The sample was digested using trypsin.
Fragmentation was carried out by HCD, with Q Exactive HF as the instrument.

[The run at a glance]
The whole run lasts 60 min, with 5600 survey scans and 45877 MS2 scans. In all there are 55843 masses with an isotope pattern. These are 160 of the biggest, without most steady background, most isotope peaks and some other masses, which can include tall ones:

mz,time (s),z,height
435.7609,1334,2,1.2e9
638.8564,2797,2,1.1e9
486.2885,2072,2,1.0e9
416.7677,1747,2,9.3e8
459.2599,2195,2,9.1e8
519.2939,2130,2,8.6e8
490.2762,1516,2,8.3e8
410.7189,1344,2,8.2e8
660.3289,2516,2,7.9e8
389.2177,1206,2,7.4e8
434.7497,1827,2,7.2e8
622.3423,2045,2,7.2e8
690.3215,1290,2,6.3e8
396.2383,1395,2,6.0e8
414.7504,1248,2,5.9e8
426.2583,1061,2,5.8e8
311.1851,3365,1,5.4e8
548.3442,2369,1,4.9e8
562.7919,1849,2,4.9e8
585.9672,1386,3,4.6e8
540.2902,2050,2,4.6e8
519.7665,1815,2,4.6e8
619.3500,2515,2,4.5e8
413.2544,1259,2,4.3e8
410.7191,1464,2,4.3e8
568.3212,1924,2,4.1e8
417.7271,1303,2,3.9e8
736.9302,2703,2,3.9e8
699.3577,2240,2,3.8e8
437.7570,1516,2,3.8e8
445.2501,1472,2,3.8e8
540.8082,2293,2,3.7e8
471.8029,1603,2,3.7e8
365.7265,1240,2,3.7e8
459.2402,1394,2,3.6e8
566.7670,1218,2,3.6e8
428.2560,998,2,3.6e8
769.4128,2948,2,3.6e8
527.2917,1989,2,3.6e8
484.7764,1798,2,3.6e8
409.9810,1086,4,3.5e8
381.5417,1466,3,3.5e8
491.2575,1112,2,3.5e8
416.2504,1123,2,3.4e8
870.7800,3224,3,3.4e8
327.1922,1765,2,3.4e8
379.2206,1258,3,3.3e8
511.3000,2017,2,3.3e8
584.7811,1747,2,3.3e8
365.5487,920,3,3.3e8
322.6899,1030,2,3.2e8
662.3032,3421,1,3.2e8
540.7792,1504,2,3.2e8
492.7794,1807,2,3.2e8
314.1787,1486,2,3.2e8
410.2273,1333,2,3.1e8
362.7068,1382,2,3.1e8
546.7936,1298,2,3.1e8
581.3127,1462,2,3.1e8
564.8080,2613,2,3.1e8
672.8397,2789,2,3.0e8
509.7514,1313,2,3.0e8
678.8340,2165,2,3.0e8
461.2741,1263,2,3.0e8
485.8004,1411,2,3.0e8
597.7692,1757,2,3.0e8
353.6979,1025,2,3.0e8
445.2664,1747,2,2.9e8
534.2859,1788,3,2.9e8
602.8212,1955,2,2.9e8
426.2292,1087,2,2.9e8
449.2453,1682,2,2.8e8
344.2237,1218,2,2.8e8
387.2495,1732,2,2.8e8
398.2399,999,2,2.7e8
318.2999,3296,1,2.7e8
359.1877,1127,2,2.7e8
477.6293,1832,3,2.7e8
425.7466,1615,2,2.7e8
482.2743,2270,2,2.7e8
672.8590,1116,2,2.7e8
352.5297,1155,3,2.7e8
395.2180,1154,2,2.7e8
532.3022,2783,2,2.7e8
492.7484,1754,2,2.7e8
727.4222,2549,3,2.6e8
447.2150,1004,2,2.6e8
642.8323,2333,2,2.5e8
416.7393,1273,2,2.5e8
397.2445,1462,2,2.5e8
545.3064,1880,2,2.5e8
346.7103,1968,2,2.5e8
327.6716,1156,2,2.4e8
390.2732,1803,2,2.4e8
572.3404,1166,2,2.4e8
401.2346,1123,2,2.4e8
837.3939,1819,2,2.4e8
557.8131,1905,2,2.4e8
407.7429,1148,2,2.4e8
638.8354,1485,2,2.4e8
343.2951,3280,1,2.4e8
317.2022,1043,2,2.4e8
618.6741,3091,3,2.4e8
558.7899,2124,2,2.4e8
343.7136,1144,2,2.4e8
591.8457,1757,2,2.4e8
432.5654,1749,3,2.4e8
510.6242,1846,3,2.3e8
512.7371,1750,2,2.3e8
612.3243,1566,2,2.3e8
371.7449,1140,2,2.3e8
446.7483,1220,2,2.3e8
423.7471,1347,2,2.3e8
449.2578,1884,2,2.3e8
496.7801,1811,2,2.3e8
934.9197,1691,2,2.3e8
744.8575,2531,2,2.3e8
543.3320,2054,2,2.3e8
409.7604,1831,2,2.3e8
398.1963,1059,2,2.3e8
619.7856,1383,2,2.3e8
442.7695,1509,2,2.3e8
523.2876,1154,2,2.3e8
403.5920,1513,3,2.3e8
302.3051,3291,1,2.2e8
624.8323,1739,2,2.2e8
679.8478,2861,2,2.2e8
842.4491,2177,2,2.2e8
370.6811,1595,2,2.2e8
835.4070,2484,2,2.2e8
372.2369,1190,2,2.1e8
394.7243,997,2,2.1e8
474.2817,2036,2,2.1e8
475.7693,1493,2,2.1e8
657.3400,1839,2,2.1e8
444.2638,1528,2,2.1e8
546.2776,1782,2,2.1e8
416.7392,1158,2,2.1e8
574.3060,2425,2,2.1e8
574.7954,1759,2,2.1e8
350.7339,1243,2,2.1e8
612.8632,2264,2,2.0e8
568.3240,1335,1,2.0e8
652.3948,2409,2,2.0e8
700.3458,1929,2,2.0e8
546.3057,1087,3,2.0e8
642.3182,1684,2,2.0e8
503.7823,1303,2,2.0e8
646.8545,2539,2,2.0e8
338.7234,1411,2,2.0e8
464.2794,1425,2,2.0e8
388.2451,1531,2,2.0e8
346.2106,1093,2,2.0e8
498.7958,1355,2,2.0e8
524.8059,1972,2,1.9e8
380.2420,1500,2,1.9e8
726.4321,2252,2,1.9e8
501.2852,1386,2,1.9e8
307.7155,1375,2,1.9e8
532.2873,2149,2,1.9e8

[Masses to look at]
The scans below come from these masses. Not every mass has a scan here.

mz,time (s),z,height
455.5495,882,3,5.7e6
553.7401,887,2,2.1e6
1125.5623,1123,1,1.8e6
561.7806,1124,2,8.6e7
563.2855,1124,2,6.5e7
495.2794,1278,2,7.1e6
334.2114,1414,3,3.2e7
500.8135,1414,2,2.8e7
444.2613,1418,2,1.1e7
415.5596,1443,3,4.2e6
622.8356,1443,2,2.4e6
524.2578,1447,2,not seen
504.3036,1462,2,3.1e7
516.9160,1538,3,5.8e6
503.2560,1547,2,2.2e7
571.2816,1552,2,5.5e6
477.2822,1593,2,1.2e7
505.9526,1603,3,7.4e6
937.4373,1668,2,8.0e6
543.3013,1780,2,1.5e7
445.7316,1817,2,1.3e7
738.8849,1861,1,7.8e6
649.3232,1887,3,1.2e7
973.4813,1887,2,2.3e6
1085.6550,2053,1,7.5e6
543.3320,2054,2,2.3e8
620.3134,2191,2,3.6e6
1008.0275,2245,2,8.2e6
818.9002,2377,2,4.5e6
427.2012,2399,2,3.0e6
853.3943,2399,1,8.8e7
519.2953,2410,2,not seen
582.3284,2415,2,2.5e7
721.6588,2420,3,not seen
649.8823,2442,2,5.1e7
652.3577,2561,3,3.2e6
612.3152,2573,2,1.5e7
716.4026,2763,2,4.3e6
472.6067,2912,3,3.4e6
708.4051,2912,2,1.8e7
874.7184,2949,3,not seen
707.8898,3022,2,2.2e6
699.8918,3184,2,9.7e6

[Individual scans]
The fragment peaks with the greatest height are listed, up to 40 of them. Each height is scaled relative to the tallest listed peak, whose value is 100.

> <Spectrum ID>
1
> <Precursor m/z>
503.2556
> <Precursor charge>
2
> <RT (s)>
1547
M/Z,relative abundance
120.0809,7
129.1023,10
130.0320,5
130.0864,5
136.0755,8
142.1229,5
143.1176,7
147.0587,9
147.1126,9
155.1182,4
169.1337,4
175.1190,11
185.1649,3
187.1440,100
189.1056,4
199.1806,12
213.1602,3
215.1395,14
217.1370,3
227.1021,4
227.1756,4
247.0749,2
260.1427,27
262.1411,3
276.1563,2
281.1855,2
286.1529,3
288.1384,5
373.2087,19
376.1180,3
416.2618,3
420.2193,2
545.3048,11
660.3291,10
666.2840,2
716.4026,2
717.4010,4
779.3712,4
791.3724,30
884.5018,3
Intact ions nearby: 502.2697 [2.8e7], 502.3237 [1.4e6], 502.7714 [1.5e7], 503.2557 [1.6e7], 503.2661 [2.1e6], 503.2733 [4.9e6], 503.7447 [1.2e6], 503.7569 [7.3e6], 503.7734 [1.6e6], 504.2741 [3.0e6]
Candidates, best first:
  TIMDELQR | high, 99%
Annotated peaks: 175.1190 y1 +R, 416.2618 y3 +LQ, 545.3048 y4 +E, 660.3291 y5 +D, 791.3724 y6 +M, 215.1395 b2 +TI, 286.1529 y2-NH3, 187.1440 a2, 247.0749 int(MD), 376.1180 int(MDE)

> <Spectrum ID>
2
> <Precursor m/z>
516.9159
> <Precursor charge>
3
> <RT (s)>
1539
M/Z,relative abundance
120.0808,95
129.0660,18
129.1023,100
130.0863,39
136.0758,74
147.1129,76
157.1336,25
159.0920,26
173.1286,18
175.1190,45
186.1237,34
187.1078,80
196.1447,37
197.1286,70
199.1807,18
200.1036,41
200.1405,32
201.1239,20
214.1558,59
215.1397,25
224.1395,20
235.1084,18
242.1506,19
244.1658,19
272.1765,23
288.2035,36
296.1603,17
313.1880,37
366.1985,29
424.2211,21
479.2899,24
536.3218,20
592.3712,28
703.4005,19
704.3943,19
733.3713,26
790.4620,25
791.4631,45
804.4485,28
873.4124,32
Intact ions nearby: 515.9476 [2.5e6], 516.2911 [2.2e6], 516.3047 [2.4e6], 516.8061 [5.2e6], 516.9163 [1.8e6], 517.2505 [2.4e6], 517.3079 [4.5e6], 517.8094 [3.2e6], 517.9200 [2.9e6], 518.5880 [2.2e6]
Candidates, best first:
  DVNVTFPEEYHAK | low, 60%
  another sequence or form | low, 40%
Annotated peaks: 147.1129 y1 +K, 873.4124 y7, 129.1023 y1-H2O, 130.0863 y1-NH3, 200.1405 y2-H2O, 201.1239 y2-NH3, 187.1078 a2, 313.1880 int(VNV), 120.0808 imm(F), 136.0758 imm(Y)

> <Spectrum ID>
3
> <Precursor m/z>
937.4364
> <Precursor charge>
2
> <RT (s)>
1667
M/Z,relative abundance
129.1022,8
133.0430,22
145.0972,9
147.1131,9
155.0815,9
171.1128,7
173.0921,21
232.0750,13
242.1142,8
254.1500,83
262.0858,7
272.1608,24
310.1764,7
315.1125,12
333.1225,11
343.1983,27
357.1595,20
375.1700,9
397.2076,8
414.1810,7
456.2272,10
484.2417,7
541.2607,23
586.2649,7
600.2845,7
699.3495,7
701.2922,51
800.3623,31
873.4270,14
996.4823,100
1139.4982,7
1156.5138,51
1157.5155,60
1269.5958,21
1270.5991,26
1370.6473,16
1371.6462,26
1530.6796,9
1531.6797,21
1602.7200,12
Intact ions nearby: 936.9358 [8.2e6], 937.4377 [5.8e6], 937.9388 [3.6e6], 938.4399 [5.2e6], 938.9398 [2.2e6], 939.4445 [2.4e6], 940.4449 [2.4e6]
Candidates, best first:
  ATVAC(+57.02)TLC(+57.02)PVVC(+57.02)GSSYK via the M+1 peak | high, 99%
Annotated peaks: 147.1131 y1 +K, 310.1764 y2 +Y, 397.2076 y3 +S, 484.2417 y4 +S, 541.2607 y5 +G, 701.2922 y6 +C(+57.02), 800.3623 y7 +V, 996.4823 y9 +PV, 1156.5138 y10 +C(+57.02), 1269.5958 y11 +L, 1370.6473 y12 +T, 1530.6796 y13 +C(+57.02), 173.0921 b2 +AT, 272.1608 b3 +V, 343.1983 b4 +A, 129.1022 y1-H2O, 155.0815 b2-H2O, 254.1500 b3-H2O, 586.2649 b6-H2O, 699.3495 b7-H2O, 145.0972 a2, 171.1128 int(VA), 232.0750 int(AC(+57.02)), 262.0858 int(C(+57.02)T), 315.1125 int(AC(+57.02)T-H2O), 333.1225 int(AC(+57.02)T), 357.1595 int(C(+57.02)PV), 375.1700 int(C(+57.02)TL), 456.2272 int(C(+57.02)PVV), 600.2845 int(PVVC(+57.02)GS), 133.0430 imm(C(cam)), 1157.5155 y10 13C, 1270.5991 y11 13C, 1371.6462 y12 13C, 1531.6797 y13 13C

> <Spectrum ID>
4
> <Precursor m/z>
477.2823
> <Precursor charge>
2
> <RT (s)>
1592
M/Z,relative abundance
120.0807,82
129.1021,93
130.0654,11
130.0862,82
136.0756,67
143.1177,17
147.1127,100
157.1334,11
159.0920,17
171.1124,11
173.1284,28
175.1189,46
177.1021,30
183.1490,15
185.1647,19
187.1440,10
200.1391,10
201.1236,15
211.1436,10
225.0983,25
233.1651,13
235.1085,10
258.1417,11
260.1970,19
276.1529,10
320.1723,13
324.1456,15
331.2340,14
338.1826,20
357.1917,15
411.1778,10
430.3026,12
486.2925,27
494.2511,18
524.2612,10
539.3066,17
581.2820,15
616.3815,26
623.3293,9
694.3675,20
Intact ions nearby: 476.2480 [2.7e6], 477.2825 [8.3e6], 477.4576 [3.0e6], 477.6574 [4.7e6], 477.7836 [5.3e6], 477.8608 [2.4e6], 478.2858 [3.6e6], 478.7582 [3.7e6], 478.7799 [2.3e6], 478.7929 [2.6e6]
Candidates, best first:
  LSHWVAIK | high, 99%
Annotated peaks: 147.1127 y1 +K, 260.1970 y2 +I, 331.2340 y3 +A, 430.3026 y4 +V, 616.3815 y5 +W, 201.1236 b2 +LS, 338.1826 b3 +H, 524.2612 b4 +W, 623.3293 b5 +V, 694.3675 b6 +A, 129.1021 y1-H2O, 130.0862 y1-NH3, 320.1723 b3-H2O, 173.1284 a2, 357.1917 int(WVA), 411.1778 int(SHW), 494.2511 int(HWVA), 159.0920 imm(W)

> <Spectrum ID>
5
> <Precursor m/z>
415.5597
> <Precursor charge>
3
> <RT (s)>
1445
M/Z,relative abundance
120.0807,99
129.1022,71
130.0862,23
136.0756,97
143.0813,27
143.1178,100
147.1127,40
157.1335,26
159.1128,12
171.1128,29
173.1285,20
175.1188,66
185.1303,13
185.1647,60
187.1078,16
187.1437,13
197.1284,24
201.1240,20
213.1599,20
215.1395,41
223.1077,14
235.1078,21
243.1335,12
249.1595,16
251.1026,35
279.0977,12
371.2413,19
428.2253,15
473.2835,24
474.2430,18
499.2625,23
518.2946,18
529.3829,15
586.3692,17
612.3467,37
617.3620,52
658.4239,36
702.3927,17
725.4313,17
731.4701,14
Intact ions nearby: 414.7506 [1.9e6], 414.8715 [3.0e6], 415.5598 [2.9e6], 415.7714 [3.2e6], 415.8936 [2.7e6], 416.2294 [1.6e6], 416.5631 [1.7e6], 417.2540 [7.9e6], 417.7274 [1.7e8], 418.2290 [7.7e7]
Candidates, best first:
  AAVDYIIAHSGK | high, 99%
Annotated peaks: 147.1127 y1 +K, 428.2253 y4 +HSG, 499.2625 y5 +A, 612.3467 y6 +I, 725.4313 y7 +I, 143.0813 b2 +AA, 129.1022 y1-H2O, 130.0862 y1-NH3, 187.1078 y2-NH3, 136.0756 imm(Y)

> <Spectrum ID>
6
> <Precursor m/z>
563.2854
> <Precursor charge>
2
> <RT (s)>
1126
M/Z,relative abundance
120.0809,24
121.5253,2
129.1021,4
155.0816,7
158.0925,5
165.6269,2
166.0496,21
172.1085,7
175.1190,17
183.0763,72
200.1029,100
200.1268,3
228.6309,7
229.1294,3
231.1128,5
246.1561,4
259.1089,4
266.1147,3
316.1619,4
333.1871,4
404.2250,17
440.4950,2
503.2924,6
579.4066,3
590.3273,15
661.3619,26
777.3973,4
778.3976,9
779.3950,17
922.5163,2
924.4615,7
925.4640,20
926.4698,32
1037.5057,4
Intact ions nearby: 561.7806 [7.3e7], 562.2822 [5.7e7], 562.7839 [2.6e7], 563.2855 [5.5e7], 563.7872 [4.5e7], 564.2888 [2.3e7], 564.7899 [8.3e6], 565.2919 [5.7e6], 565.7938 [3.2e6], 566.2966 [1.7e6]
Candidates, best first:
  AQFDASVASAR via the M+3 peak | high, 99%
Annotated peaks: 175.1190 y1 +R, 246.1561 y2 +A, 333.1871 y3 +S, 404.2250 y4 +A, 503.2924 y5 +V, 590.3273 y6 +S, 661.3619 y7 +A, 200.1029 b2 +AQ, 158.0925 y1-NH3, 229.1294 y2-NH3, 316.1619 y3-NH3, 183.0763 b2-NH3, 172.1085 a2, 120.0809 imm(F)

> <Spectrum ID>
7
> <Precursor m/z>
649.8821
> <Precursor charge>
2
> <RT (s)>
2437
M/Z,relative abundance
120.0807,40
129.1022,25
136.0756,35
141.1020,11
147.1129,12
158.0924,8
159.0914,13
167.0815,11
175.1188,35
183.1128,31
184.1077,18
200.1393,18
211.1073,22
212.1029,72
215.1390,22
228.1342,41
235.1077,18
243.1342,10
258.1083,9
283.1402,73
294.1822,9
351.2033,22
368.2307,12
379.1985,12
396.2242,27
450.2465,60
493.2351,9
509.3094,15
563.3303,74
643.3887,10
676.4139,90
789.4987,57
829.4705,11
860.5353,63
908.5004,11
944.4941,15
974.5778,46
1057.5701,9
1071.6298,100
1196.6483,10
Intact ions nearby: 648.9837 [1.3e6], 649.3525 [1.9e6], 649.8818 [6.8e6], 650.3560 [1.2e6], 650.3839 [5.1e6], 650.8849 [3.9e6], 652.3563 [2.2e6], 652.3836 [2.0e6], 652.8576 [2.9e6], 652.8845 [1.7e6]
Candidates, best first:
  INPNALLIGFAR | high, 99%
Annotated peaks: 175.1188 y1 +R, 450.2465 y4 +GFA, 563.3303 y5 +I, 676.4139 y6 +L, 789.4987 y7 +L, 860.5353 y8 +A, 974.5778 y9 +N, 1071.6298 y10 +P, 228.1342 b2 +IN, 158.0924 y1-NH3, 211.1073 b2-NH3, 493.2351 b5-NH3, 200.1393 a2, 184.1077 int(NP-CO), 212.1029 int(NP), 283.1402 int(PNA), 396.2242 int(PNAL), 509.3094 int(PNALL), 120.0807 imm(F)

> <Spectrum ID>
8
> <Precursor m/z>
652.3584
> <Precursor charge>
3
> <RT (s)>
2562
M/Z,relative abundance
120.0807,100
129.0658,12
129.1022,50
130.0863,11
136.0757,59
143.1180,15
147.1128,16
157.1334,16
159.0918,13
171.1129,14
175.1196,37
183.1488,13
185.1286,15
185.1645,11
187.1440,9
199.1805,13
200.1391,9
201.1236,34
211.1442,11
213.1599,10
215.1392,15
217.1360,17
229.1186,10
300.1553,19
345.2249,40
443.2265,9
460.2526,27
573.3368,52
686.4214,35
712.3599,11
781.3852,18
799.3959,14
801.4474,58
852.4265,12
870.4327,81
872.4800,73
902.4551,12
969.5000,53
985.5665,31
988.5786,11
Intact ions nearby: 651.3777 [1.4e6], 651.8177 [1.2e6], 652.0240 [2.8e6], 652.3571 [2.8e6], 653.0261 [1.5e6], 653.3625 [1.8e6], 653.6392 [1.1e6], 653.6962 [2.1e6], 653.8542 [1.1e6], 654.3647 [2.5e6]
Candidates, best first:
  GAGEKPTASAVLADIIDVAR via the M+1 peak | high, 99%
Annotated peaks: 175.1196 y1 +R, 345.2249 y3 +VA, 460.2526 y4 +D, 573.3368 y5 +I, 686.4214 y6 +I, 801.4474 y7 +D, 872.4800 y8 +A, 985.5665 y9 +L, 129.0658 b2 +GA, 443.2265 b5 +GEK, 712.3599 b8 +PTA, 799.3959 b9 +S, 870.4327 b10 +A, 969.5000 b11 +V, 781.3852 b9-H2O, 852.4265 b10-H2O, 143.1180 int(AV-CO), 157.1334 int(LA-CO), 171.1129 int(AV), 185.1286 int(LA), 185.1645 int(VL-CO), 201.1236 int(DI-CO), 213.1599 int(VL), 229.1186 int(DI), 300.1553 int(LAD)

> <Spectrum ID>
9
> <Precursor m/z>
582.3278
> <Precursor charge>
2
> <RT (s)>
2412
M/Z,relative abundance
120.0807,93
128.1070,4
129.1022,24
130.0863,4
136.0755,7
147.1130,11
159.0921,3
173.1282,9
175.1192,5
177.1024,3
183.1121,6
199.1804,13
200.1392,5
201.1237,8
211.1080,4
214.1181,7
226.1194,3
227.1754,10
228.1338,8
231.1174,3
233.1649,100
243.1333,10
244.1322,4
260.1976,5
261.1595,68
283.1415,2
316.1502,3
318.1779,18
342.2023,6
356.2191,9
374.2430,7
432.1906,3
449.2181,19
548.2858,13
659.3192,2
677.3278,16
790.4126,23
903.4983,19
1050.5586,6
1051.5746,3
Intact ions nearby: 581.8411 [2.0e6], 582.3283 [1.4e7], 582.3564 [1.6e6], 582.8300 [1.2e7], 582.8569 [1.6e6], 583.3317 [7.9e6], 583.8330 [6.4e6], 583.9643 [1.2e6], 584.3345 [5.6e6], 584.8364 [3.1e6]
Candidates, best first:
  IFILEVMGNK | high, 99%
Annotated peaks: 147.1130 y1 +K, 318.1779 y3 +GN, 449.2181 y4 +M, 548.2858 y5 +V, 677.3278 y6 +E, 790.4126 y7 +L, 1050.5586 y9 +FI, 261.1595 b2 +IF, 374.2430 b3 +I, 903.4983 b8, 129.1022 y1-H2O, 130.0863 y1-NH3, 244.1322 y2-NH3, 432.1906 y4-NH3, 659.3192 y6-H2O, 233.1649 a2, 199.1804 int(IL-CO), 227.1754 int(IL), 231.1174 int(VM), 243.1333 int(LE), 342.2023 int(LEV), 356.2191 int(ILE), 120.0807 imm(F)

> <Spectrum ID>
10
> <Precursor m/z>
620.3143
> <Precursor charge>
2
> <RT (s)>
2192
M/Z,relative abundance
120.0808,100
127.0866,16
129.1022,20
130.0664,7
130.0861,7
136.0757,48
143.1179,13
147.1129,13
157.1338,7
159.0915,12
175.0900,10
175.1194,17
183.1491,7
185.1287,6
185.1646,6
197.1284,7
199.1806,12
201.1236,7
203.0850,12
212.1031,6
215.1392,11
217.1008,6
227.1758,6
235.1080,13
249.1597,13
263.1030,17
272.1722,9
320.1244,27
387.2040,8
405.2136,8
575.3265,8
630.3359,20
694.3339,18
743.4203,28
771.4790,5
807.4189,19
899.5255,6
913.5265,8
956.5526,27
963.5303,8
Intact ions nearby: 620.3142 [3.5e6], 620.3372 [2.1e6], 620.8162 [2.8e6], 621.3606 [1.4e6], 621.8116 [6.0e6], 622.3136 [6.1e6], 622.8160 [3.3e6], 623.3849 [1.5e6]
Candidates, best first:
  FDGILGM(+15.99)AFPR | high, 99%
Annotated peaks: 175.1194 y1 +R, 272.1722 y2 +P, 694.3339 y6, 807.4189 y7 +L, 263.1030 b2 +FD, 320.1244 b3 +G, 630.3359 y6-CH4SO, 743.4203 y7-CH4SO, 913.5265 y9-CH4SO, 235.1080 a2, 120.0808 imm(F)

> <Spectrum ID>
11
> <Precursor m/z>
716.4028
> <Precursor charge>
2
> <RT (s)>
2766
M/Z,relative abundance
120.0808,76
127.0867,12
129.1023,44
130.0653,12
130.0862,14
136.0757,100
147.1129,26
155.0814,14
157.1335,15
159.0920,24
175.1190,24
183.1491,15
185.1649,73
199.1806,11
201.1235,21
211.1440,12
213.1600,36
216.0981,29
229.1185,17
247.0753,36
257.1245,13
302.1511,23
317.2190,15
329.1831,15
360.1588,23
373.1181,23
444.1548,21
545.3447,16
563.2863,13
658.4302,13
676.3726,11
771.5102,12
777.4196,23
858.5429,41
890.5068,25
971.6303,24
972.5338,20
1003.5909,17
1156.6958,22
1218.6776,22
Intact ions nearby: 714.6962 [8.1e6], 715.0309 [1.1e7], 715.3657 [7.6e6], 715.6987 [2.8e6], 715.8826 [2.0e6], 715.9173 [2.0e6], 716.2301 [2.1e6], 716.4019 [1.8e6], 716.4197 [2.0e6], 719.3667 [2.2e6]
Candidates, best first:
  QM(+15.99)NALSLLGLLSR | high, 99%
Annotated peaks: 175.1190 y1 +R, 545.3447 y5, 658.4302 y6 +L, 771.5102 y7 +L, 858.5429 y8 +S, 971.6303 y9 +L, 1156.6958 y11 +NA, 373.1181 b3-NH3, 444.1548 b4-NH3

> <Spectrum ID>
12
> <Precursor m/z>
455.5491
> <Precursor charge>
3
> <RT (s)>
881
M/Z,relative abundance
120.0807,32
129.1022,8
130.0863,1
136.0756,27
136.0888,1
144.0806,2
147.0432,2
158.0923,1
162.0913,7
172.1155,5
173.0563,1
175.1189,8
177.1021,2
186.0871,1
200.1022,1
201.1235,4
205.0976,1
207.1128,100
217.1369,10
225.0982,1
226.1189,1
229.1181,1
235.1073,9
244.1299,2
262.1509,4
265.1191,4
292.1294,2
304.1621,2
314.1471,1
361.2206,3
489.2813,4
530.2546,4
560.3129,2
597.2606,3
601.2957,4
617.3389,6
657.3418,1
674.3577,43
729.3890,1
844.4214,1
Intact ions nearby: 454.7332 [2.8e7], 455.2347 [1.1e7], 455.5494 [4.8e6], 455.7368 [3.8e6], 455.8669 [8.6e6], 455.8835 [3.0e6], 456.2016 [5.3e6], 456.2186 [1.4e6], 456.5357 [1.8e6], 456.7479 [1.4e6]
Candidates, best first:
  YEDIDKAPEER | high, 99%
Annotated peaks: 175.1189 y1 +R, 304.1621 y2 +E, 530.2546 y4 +PE, 601.2957 y5 +A, 729.3890 y6 +K, 844.4214 y7 +D, 158.0923 y1-NH3, 265.1191 a2, 136.0756 imm(Y)

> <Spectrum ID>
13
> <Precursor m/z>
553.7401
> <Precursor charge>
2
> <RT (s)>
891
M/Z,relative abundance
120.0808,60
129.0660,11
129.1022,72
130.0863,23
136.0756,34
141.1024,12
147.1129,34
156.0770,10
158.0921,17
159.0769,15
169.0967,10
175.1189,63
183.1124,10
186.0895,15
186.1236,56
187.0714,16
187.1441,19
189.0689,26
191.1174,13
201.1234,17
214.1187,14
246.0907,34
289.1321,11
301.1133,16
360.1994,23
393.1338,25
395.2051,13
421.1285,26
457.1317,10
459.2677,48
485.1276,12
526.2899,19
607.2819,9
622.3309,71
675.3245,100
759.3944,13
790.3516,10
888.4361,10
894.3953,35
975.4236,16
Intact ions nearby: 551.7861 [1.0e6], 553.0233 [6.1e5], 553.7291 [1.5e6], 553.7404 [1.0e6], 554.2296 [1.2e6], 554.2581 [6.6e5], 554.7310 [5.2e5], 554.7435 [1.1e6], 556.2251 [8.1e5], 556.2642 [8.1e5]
Candidates, best first:
  MGGADPTGNMR | high, 99%
Annotated peaks: 175.1189 y1 +R, 675.3245 y6, 790.3516 y7 +D, 975.4236 y10 +GGA, 189.0689 b2 +MG, 246.0907 b3 +G, 158.0921 y1-NH3, 289.1321 y2-NH3, 301.1133 int(GGAD)

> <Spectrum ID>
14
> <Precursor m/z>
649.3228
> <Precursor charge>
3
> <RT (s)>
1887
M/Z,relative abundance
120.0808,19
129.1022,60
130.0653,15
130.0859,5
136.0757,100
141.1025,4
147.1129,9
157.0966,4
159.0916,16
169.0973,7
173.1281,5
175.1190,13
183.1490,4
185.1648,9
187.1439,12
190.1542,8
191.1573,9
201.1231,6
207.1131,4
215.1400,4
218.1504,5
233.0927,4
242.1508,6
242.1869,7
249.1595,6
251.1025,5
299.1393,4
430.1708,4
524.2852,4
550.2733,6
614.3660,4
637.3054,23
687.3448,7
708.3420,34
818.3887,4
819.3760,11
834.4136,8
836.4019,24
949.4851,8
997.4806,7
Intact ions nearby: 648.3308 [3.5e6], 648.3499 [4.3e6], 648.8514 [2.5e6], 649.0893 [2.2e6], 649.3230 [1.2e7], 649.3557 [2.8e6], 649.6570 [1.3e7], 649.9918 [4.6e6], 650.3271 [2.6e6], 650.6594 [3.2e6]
Candidates, best first:
  IKQDWYYLQASNNFR | high, 99%
Annotated peaks: 175.1190 y1 +R, 550.2733 y4 +NNF, 637.3054 y5 +S, 708.3420 y6 +A, 836.4019 y7 +Q, 949.4851 y8 +L, 242.1869 b2 +IK, 834.4136 b6, 997.4806 b7 +Y, 818.3887 y7-H2O, 819.3760 y7-NH3, 242.1508 int(LQ), 430.1708 int(QDW), 120.0808 imm(F), 136.0757 imm(Y), 159.0916 imm(W)

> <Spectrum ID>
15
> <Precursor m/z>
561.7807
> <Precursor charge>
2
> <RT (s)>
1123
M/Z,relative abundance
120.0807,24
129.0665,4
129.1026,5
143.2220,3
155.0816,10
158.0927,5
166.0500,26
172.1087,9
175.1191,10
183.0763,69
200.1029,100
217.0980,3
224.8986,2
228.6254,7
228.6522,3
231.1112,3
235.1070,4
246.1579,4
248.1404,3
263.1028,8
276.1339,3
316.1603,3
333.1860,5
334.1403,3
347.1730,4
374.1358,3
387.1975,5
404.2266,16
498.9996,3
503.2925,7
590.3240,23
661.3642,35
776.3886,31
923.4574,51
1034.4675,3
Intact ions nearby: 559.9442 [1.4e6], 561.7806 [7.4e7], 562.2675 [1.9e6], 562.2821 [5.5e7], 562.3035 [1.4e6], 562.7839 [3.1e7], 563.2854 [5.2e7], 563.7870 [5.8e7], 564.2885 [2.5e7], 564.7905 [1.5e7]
Candidates, best first:
  AQFDASVASAR | high, 99%
Annotated peaks: 175.1191 y1 +R, 246.1579 y2 +A, 333.1860 y3 +S, 404.2266 y4 +A, 503.2925 y5 +V, 590.3240 y6 +S, 661.3642 y7 +A, 776.3886 y8 +D, 923.4574 y9 +F, 200.1029 b2 +AQ, 347.1730 b3 +F, 158.0927 y1-NH3, 316.1603 y3-NH3, 387.1975 y4-NH3, 183.0763 b2-NH3, 172.1087 a2, 235.1070 int(FD-CO), 248.1404 int(QF-CO), 263.1028 int(FD), 276.1339 int(QF), 334.1403 int(FDA), 120.0807 imm(F)

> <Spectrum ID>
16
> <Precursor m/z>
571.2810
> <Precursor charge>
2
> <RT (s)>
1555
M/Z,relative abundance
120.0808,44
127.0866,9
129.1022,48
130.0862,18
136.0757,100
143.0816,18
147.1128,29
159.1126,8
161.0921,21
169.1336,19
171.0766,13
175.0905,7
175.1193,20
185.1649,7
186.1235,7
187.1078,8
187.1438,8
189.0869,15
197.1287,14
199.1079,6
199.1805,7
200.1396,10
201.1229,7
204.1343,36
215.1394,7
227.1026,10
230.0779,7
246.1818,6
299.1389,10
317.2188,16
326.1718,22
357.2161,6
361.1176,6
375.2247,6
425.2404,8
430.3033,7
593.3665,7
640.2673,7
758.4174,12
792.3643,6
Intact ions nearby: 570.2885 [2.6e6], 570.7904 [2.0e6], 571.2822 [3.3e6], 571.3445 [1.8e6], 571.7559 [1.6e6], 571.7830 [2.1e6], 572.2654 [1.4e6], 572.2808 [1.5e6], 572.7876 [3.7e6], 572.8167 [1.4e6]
Candidates, best first:
  STDNMYLIGK | high, 99%
Annotated peaks: 147.1128 y1 +K, 204.1343 y2 +G, 317.2188 y3 +I, 430.3033 y4 +L, 593.3665 y5 +Y, 189.0869 b2 +ST, 129.1022 y1-H2O, 130.0862 y1-NH3, 186.1235 y2-H2O, 187.1078 y2-NH3, 171.0766 b2-H2O, 161.0921 a2, 230.0779 int(DN), 361.1176 int(DNM), 136.0757 imm(Y)

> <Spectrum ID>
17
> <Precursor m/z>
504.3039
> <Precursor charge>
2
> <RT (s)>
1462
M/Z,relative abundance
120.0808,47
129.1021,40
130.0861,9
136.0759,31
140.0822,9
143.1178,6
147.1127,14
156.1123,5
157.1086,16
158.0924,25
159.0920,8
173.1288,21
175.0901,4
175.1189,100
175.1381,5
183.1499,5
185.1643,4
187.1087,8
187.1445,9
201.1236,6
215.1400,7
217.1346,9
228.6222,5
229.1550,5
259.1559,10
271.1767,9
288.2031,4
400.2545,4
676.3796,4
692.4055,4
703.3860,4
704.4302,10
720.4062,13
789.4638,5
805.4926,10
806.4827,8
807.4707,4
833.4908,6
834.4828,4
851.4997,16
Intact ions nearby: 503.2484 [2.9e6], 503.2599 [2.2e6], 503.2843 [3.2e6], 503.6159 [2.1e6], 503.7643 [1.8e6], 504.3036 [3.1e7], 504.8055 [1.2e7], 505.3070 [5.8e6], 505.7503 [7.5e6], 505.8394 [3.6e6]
Candidates, best first:
  RFTLTTLR | high, 99%
Annotated peaks: 175.1189 y1 +R, 288.2031 y2 +L, 704.4302 y6, 851.4997 y7 +F, 720.4062 b6, 833.4908 b7 +L, 157.1086 y1-H2O, 158.0924 y1-NH3, 271.1767 y2-NH3, 692.4055 a6, 805.4926 a7, 187.1445 int(TL-CO), 215.1400 int(TL), 120.0808 imm(F)

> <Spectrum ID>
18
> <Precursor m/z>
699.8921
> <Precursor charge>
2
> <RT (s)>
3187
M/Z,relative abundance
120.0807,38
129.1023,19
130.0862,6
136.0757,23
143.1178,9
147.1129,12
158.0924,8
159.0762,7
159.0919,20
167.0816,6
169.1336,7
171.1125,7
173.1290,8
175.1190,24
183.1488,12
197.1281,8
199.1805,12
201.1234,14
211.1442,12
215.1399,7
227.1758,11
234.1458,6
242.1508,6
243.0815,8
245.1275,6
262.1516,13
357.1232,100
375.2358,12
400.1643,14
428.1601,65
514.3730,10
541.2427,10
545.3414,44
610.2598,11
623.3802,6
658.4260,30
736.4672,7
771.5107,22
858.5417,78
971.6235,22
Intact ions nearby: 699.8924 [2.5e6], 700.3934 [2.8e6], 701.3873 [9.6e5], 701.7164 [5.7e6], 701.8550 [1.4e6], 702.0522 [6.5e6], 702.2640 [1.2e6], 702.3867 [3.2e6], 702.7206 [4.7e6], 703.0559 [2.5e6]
Against scan 11, this peptide measures about 33.02 Da lighter. Recurring here: scan 11's y1, y5, y6, y7, y8 and y9.
Candidates, best first:
  (-17.03)-QMNALSLLGLLSR | high, 99%
Annotated peaks: 175.1190 y1 +R, 262.1516 y2 +S, 375.2358 y3 +L, 545.3414 y5 +GL, 658.4260 y6 +L, 771.5107 y7 +L, 858.5417 y8 +S, 971.6235 y9 +L, 243.0815 b2 +(-17.03)-QM, 357.1232 b3 +N, 428.1601 b4 +A, 541.2427 b5 +L, 158.0924 y1-NH3, 245.1275 y2-NH3, 400.1643 a4, 143.1178 int(LG-CO), 171.1125 int(LG), 173.1290 int(LS-CO), 199.1805 int(LL-CO), 201.1234 int(LS), 227.1758 int(LL)

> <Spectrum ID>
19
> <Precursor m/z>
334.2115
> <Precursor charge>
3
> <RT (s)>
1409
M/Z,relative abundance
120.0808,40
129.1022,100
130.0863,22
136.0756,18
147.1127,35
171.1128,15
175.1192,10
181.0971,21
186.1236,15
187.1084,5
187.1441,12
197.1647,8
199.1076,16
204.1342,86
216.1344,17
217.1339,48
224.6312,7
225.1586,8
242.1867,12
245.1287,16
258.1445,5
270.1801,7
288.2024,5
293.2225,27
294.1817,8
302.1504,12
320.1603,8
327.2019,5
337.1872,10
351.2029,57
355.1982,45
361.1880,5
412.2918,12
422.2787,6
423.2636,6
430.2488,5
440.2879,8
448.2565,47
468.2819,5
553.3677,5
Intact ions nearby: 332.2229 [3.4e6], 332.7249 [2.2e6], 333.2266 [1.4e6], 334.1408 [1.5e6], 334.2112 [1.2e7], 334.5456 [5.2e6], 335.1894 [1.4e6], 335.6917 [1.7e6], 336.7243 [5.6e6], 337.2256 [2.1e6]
Candidates, best first:
  IKPTIPFGK | high, 99%
Annotated peaks: 147.1127 y1 +K, 204.1342 y2 +G, 351.2029 y3 +F, 448.2565 y4 +P, 224.6312 y4(2+), 242.1867 b2 +IK, 440.2879 b4 +PT, 553.3677 b5 +I, 129.1022 y1-H2O, 130.0863 y1-NH3, 186.1236 y2-H2O, 187.1084 y2-NH3, 225.1586 b2-NH3, 422.2787 b4-H2O, 423.2636 b4-NH3, 412.2918 a4, 171.1128 int(PT-CO), 181.0971 int(PT-H2O), 199.1076 int(PT), 217.1339 int(PF-CO), 245.1287 int(PF), 302.1504 int(PFG), 327.2019 int(KPT), 120.0808 imm(F)

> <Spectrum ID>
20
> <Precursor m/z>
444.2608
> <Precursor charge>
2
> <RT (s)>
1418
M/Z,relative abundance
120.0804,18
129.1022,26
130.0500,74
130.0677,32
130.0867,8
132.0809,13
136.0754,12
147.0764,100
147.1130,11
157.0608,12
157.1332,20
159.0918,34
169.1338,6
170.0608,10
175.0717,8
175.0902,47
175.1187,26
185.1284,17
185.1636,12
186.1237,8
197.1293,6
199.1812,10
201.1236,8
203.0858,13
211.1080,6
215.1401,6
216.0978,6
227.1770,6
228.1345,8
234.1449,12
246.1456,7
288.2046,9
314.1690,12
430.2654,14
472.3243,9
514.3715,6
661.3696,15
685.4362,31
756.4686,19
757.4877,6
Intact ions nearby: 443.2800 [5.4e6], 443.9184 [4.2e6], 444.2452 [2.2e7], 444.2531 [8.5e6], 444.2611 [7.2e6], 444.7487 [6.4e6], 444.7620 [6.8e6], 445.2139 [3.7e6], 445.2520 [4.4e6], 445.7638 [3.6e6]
Candidates, best first: none found

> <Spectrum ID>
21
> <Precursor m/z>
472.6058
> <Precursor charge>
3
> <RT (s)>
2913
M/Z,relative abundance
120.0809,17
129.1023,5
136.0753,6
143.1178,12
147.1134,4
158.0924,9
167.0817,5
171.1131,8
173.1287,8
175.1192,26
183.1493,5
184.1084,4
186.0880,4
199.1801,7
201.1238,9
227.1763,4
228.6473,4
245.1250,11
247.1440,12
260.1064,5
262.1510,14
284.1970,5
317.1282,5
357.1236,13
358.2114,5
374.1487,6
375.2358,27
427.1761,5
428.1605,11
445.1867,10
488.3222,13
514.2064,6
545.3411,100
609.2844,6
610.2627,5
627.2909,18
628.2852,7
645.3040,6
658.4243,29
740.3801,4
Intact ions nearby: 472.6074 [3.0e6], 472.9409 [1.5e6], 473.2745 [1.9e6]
Compared with scan 11, this peptide measures about 16.00 Da lighter. The peaks in common include scan 11's y1, y5 and y6.
Candidates, best first:
  QMNALSLLGLLSR | high, 99%
Annotated peaks: 175.1192 y1 +R, 262.1510 y2 +S, 375.2358 y3 +L, 488.3222 y4 +L, 545.3411 y5 +G, 658.4243 y6 +L, 260.1064 b2 +QM, 374.1487 b3 +N, 445.1867 b4 +A, 645.3040 b6 +LS, 158.0924 y1-NH3, 245.1250 y2-NH3, 358.2114 y3-NH3, 357.1236 b3-NH3, 427.1761 b4-H2O, 428.1605 b4-NH3, 627.2909 b6-H2O, 740.3801 b7-H2O, 143.1178 int(LG-CO), 171.1131 int(LG), 173.1287 int(LS-CO), 186.0880 int(NA), 199.1801 int(LL-CO), 201.1238 int(LS), 227.1763 int(LL), 284.1970 int(LLG), 317.1282 int(MNA)

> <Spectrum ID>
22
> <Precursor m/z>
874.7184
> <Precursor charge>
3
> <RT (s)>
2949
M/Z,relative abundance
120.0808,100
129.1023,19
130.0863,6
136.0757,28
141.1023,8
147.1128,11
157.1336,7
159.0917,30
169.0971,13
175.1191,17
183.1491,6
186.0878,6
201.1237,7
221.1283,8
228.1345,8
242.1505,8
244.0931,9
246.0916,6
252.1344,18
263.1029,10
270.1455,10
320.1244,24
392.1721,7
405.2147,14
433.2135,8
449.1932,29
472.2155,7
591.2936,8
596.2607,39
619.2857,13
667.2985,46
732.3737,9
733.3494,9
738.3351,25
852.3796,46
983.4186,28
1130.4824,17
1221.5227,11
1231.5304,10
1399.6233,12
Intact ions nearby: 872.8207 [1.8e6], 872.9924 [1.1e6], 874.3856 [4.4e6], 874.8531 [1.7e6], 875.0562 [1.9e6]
Candidates, best first:
  FDGLWIDMNEPATFMNAAFGGC(+57.02)R via the M+2 peak | high, 98%
Annotated peaks: 175.1191 y1 +R, 392.1721 y3 +GC(+57.02), 449.1932 y4 +G, 596.2607 y5 +F, 667.2985 y6 +A, 738.3351 y7 +A, 852.3796 y8 +N, 983.4186 y9 +M, 1130.4824 y10 +F, 1231.5304 y11 +T, 1399.6233 y13 +PA, 263.1029 b2 +FD, 320.1244 b3 +G, 619.2857 b5 +LW, 732.3737 b6 +I, 1221.5227 b10, 591.2936 a5, 141.1023 int(PA-CO), 169.0971 int(PA), 186.0878 int(NA), 244.0931 int(NE), 246.0916 int(MN), 252.1344 int(PAT-H2O), 270.1455 int(PAT), 120.0808 imm(F), 159.0917 imm(W)

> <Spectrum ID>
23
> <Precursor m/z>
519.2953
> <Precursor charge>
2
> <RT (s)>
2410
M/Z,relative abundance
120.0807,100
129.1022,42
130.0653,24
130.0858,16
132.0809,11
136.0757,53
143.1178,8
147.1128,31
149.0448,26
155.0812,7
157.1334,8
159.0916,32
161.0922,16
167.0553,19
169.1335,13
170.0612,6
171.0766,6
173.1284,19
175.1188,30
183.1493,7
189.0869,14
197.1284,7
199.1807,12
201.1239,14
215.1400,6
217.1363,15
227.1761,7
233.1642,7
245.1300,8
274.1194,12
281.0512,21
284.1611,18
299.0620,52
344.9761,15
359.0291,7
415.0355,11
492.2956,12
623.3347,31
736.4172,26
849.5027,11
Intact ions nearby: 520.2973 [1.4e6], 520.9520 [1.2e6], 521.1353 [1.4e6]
Candidates, best first:
  TSLLMVFAR | high, 99%
Annotated peaks: 175.1188 y1 +R, 492.2956 y4 +VFA, 623.3347 y5 +M, 736.4172 y6 +L, 849.5027 y7 +L, 189.0869 b2 +TS, 171.0766 b2-H2O, 284.1611 b3-H2O, 161.0922 a2, 120.0807 imm(F)

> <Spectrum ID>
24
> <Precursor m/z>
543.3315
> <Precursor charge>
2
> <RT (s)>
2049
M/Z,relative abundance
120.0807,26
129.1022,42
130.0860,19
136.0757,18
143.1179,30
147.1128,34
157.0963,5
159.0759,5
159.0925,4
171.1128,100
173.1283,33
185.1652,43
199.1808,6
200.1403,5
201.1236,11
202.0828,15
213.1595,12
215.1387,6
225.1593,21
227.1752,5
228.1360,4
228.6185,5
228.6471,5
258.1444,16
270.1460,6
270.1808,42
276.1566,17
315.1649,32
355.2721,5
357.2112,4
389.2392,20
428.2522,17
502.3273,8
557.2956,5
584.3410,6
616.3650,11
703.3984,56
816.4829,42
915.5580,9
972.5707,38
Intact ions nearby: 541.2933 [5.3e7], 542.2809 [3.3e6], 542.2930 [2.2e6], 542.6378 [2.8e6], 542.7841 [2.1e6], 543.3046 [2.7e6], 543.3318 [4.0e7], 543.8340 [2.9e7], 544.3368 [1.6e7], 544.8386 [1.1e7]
Candidates, best first:
  IGVISNLLEK | high, 99%
Annotated peaks: 147.1128 y1 +K, 276.1566 y2 +E, 389.2392 y3 +L, 502.3273 y4 +L, 616.3650 y5 +N, 703.3984 y6 +S, 816.4829 y7 +I, 915.5580 y8 +V, 972.5707 y9 +G, 171.1128 b2 +IG, 270.1808 b3 +V, 584.3410 b6 +ISN, 129.1022 y1-H2O, 130.0860 y1-NH3, 258.1444 y2-H2O, 143.1179 a2, 157.0963 int(GV), 173.1283 int(IS-CO), 185.1652 int(VI-CO), 199.1808 int(LL-CO), 200.1403 int(NL-CO), 201.1236 int(IS), 202.0828 int(SN), 213.1595 int(VI), 227.1752 int(LL), 228.1360 int(NL), 315.1649 int(ISN), 357.2112 int(GVIS), 428.2522 int(ISNL)

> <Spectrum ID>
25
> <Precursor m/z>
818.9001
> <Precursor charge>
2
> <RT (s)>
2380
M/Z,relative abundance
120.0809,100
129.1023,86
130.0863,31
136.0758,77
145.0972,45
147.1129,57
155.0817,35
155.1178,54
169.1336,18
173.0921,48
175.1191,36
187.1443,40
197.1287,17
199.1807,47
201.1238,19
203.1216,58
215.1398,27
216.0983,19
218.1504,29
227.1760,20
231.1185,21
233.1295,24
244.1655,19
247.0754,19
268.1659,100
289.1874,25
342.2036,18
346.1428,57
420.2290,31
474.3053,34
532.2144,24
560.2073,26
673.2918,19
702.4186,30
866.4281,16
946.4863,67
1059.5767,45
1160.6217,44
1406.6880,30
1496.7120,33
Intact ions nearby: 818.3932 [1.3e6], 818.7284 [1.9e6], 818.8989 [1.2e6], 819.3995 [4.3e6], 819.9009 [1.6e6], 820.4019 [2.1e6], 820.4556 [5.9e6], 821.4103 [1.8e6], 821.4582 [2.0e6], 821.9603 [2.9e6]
Candidates, best first:
  VMDMTIEDLDLSVR | high, 99%
Annotated peaks: 175.1191 y1 +R, 474.3053 y4 +LSV, 702.4186 y6 +LD, 946.4863 y8 +ED, 1059.5767 y9 +I, 1160.6217 y10 +T, 1406.6880 y12 +DM, 231.1185 b2 +VM, 346.1428 b3 +D, 203.1216 a2, 342.2036 int(LDL)

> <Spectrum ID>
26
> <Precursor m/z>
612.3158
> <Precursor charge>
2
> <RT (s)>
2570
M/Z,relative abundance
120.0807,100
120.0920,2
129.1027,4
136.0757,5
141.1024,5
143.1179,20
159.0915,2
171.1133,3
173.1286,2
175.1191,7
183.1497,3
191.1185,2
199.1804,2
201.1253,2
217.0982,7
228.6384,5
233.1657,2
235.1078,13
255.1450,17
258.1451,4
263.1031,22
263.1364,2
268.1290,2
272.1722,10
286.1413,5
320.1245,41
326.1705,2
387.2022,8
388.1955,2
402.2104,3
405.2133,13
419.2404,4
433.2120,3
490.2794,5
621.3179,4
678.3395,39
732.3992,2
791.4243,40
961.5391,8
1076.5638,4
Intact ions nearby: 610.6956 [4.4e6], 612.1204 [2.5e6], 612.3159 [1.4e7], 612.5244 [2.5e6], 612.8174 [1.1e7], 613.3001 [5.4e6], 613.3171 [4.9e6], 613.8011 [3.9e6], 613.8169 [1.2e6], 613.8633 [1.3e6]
Compared with scan 10, the neutral mass is about 16.00 Da lighter. Shared peaks include that scan's b2, b3, y1 and y2. Moved by the same mass: scan 10's y6 to 678.3395, y7 to 791.4243.
Candidates, best first:
  FDGILGMAFPR | high, 99%
Annotated peaks: 175.1191 y1 +R, 272.1722 y2 +P, 419.2404 y3 +F, 490.2794 y4 +A, 621.3179 y5 +M, 678.3395 y6 +G, 791.4243 y7 +L, 961.5391 y9 +GI, 1076.5638 y10 +D, 263.1031 b2 +FD, 320.1245 b3 +G, 433.2120 b4 +I, 255.1450 y2-NH3, 402.2104 y3-NH3, 235.1078 a2, 405.2133 a4, 143.1179 int(GI-CO), 171.1133 int(GI), 286.1413 int(DGI), 120.0807 imm(F)

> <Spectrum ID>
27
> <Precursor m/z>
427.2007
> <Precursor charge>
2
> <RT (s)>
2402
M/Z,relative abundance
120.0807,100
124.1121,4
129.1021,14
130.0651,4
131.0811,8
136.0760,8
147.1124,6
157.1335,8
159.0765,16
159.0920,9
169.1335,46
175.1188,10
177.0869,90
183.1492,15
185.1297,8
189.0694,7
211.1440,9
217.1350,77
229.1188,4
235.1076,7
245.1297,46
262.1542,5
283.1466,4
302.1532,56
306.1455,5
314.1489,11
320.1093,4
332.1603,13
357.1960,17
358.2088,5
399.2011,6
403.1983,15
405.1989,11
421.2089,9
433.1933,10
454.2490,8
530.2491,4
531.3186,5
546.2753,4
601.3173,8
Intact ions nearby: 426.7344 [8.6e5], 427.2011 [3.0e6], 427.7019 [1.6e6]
Candidates, best first:
  LMGMPFSA | high, 98%
Annotated peaks: 177.0869 y2 +SA, 421.2089 y4 +PF, 245.1297 b2 +LM, 302.1532 b3 +G, 433.1933 b4 +M, 530.2491 b5 +P, 159.0765 y2-H2O, 306.1455 y3-H2O, 403.1983 y4-H2O, 217.1350 a2, 405.1989 a4, 189.0694 int(MG), 235.1076 int(FS), 314.1489 int(PFS-H2O), 320.1093 int(MGM), 332.1603 int(PFS), 120.0807 imm(F)

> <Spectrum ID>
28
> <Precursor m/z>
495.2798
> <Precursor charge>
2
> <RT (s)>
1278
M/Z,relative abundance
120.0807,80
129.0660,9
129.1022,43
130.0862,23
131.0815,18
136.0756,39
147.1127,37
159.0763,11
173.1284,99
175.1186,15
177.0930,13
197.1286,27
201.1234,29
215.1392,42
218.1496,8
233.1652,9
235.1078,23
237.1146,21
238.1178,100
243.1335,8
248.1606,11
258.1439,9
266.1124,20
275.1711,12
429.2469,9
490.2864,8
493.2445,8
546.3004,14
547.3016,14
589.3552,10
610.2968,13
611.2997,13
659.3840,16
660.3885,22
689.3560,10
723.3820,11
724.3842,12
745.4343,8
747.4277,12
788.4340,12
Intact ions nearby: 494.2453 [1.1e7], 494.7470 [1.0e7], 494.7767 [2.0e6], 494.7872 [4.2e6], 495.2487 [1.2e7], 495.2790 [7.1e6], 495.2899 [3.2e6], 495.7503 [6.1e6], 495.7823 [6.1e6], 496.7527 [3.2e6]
Candidates, best first:
  EISAVEITK | high, 99%
Annotated peaks: 147.1127 y1 +K, 248.1606 y2 +T, 490.2864 y4 +EI, 589.3552 y5 +V, 660.3885 y6 +A, 747.4277 y7 +S, 243.1335 b2 +EI, 129.1022 y1-H2O, 130.0862 y1-NH3, 611.2997 b6-H2O, 724.3842 b7-H2O, 215.1392 a2, 258.1439 int(SAV)

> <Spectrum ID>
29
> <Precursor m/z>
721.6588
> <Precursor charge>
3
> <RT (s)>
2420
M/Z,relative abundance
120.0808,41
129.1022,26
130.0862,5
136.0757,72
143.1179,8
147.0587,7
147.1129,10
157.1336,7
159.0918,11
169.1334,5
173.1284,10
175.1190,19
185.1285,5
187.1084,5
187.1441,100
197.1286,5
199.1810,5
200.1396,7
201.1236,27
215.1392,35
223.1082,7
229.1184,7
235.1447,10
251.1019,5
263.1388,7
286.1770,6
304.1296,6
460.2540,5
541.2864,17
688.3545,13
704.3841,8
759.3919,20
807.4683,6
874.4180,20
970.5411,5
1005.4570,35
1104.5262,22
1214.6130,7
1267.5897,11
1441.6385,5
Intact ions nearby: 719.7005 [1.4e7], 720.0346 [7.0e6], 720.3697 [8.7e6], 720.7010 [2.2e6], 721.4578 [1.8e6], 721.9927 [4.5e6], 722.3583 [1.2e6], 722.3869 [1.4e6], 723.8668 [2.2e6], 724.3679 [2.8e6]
Candidates, best first:
  TLASYADC(+71.04)YVMDAFGTAHR | fairly high, 90%
Annotated peaks: 175.1190 y1 +R, 541.2864 y5, 688.3545 y6 +F, 759.3919 y7 +A, 874.4180 y8 +D, 1005.4570 y9 +M, 1104.5262 y10 +V, 1267.5897 y11 +Y, 1441.6385 y12 +C(+71.04), 215.1392 b2 +TL, 286.1770 b3 +A, 197.1286 b2-H2O, 187.1441 a2, 157.1336 int(LA-CO), 185.1285 int(LA), 223.1082 int(SY-CO), 235.1447 int(YV-CO), 251.1019 int(SY), 263.1388 int(YV), 120.0808 imm(F), 136.0757 imm(Y)

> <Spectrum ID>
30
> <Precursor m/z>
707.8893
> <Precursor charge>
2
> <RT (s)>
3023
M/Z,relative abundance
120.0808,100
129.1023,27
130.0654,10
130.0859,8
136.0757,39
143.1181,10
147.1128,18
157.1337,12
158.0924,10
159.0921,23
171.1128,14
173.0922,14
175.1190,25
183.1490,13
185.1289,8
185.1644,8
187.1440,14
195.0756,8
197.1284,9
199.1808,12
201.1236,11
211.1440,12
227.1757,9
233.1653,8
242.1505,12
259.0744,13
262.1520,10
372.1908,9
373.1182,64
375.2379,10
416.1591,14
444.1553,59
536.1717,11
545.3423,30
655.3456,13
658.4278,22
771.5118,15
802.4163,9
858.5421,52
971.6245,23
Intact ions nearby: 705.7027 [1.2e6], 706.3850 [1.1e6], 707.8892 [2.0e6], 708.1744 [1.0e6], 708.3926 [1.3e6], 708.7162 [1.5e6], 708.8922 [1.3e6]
Relative to scan 18, the neutral mass is about 15.99 Da heavier. Recurring here: that scan's y1, y2, y3, y5, y6, y7, y8 and y9. Shifted by that mass: that scan's b2 to 259.0744, b3 to 373.1182, b4 to 444.1553.
Candidates, best first:
  (-17.03)-QM(+15.99)NALSLLGLLSR | high, 99%
Annotated peaks: 175.1190 y1 +R, 262.1520 y2 +S, 375.2379 y3 +L, 545.3423 y5 +GL, 658.4278 y6 +L, 771.5118 y7 +L, 858.5421 y8 +S, 971.6245 y9 +L, 259.0744 b2 +(-17.03)-QM(+15.99), 373.1182 b3 +N, 444.1553 b4 +A, 158.0924 y1-NH3, 195.0756 b2-CH4SO, 416.1591 a4, 143.1181 int(LG-CO), 157.1337 int(AL-CO), 171.1128 int(LG), 185.1289 int(AL), 199.1808 int(LL-CO), 201.1236 int(LS), 227.1757 int(LL)

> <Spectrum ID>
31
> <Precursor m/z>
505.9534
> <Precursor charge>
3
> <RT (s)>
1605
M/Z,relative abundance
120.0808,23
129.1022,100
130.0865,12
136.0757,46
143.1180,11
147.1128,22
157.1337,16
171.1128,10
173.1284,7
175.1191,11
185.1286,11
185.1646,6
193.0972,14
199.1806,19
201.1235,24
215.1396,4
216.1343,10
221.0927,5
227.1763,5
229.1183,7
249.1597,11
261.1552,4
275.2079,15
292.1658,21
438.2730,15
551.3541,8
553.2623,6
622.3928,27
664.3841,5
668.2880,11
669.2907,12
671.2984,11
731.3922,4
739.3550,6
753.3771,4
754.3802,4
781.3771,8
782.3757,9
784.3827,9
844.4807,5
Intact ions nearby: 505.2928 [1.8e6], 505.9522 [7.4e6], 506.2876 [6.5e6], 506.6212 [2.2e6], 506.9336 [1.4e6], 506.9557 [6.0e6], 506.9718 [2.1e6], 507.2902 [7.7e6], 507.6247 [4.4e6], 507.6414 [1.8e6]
Candidates, best first:
  (-17.03)-QPSKEDIIAIYKK | high, 98%
Annotated peaks: 147.1128 y1 +K, 275.2079 y2 +K, 438.2730 y3 +Y, 551.3541 y4 +I, 622.3928 y5 +A, 553.2623 b5, 668.2880 b6 +D, 781.3771 b7 +I, 129.1022 y1-H2O, 130.0865 y1-NH3, 753.3771 a7, 136.0757 imm(Y)

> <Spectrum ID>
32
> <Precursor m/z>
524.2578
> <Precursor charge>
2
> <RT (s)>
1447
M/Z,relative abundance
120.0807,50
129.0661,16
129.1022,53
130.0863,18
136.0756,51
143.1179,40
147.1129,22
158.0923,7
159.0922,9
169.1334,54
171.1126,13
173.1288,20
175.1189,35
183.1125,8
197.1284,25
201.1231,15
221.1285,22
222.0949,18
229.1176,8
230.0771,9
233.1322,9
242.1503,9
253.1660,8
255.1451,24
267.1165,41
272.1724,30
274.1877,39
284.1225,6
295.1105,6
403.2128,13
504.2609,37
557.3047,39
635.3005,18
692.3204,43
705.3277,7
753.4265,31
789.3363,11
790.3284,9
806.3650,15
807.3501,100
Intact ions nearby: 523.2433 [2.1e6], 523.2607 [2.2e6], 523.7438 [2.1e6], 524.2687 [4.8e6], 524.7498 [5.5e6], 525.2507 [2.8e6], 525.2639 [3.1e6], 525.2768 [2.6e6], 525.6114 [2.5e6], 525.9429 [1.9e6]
Candidates, best first:
  AGLNGMTMPR | high, 99%
Annotated peaks: 175.1189 y1 +R, 272.1724 y2 +P, 403.2128 y3 +M, 504.2609 y4 +T, 635.3005 y5 +M, 692.3204 y6 +G, 806.3650 y7 +N, 129.0661 b2 +AG, 242.1503 b3 +L, 158.0923 y1-NH3, 255.1451 y2-NH3, 789.3363 y7-NH3

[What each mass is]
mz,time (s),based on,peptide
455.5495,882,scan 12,YEDIDKAPEER
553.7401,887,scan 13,MGGADPTGNMR
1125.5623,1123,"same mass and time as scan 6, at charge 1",AQFDASVASAR via the M+3 peak
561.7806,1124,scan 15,AQFDASVASAR
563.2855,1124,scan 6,AQFDASVASAR via the M+3 peak
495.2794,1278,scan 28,EISAVEITK
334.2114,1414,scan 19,IKPTIPFGK
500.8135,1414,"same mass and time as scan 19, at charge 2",IKPTIPFGK
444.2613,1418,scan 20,unlabelled
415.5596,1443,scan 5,AAVDYIIAHSGK
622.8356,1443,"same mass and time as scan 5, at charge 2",AAVDYIIAHSGK
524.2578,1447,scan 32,AGLNGMTMPR
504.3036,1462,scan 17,RFTLTTLR
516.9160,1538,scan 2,DVNVTFPEEYHAK (uncertain)
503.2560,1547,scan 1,TIMDELQR
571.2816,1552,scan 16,STDNMYLIGK
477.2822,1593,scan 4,LSHWVAIK
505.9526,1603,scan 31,(-17.03)-QPSKEDIIAIYKK
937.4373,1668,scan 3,ATVAC(+57.02)TLC(+57.02)PVVC(+57.02)GSSYK via the M+1 peak
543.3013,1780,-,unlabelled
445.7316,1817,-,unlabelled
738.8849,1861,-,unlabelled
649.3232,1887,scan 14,IKQDWYYLQASNNFR
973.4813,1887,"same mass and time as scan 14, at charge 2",IKQDWYYLQASNNFR
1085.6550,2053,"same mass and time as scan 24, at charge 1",IGVISNLLEK
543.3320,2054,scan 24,IGVISNLLEK
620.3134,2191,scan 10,FDGILGM(+15.99)AFPR
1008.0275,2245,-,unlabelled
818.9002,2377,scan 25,VMDMTIEDLDLSVR
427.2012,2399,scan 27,LMGMPFSA
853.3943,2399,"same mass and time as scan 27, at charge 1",LMGMPFSA
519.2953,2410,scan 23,TSLLMVFAR
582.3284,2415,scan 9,IFILEVMGNK
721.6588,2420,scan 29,TLASYADC(+71.04)YVMDAFGTAHR
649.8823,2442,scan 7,INPNALLIGFAR
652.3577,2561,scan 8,GAGEKPTASAVLADIIDVAR via the M+1 peak
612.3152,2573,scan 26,FDGILGMAFPR
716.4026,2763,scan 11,QM(+15.99)NALSLLGLLSR
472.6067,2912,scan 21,QMNALSLLGLLSR
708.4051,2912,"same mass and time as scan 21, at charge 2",QMNALSLLGLLSR
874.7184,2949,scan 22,FDGLWIDMNEPATFMNAAFGGC(+57.02)R via the M+2 peak
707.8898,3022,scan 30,(-17.03)-QM(+15.99)NALSLLGLLSR
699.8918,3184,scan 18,(-17.03)-QMNALSLLGLLSR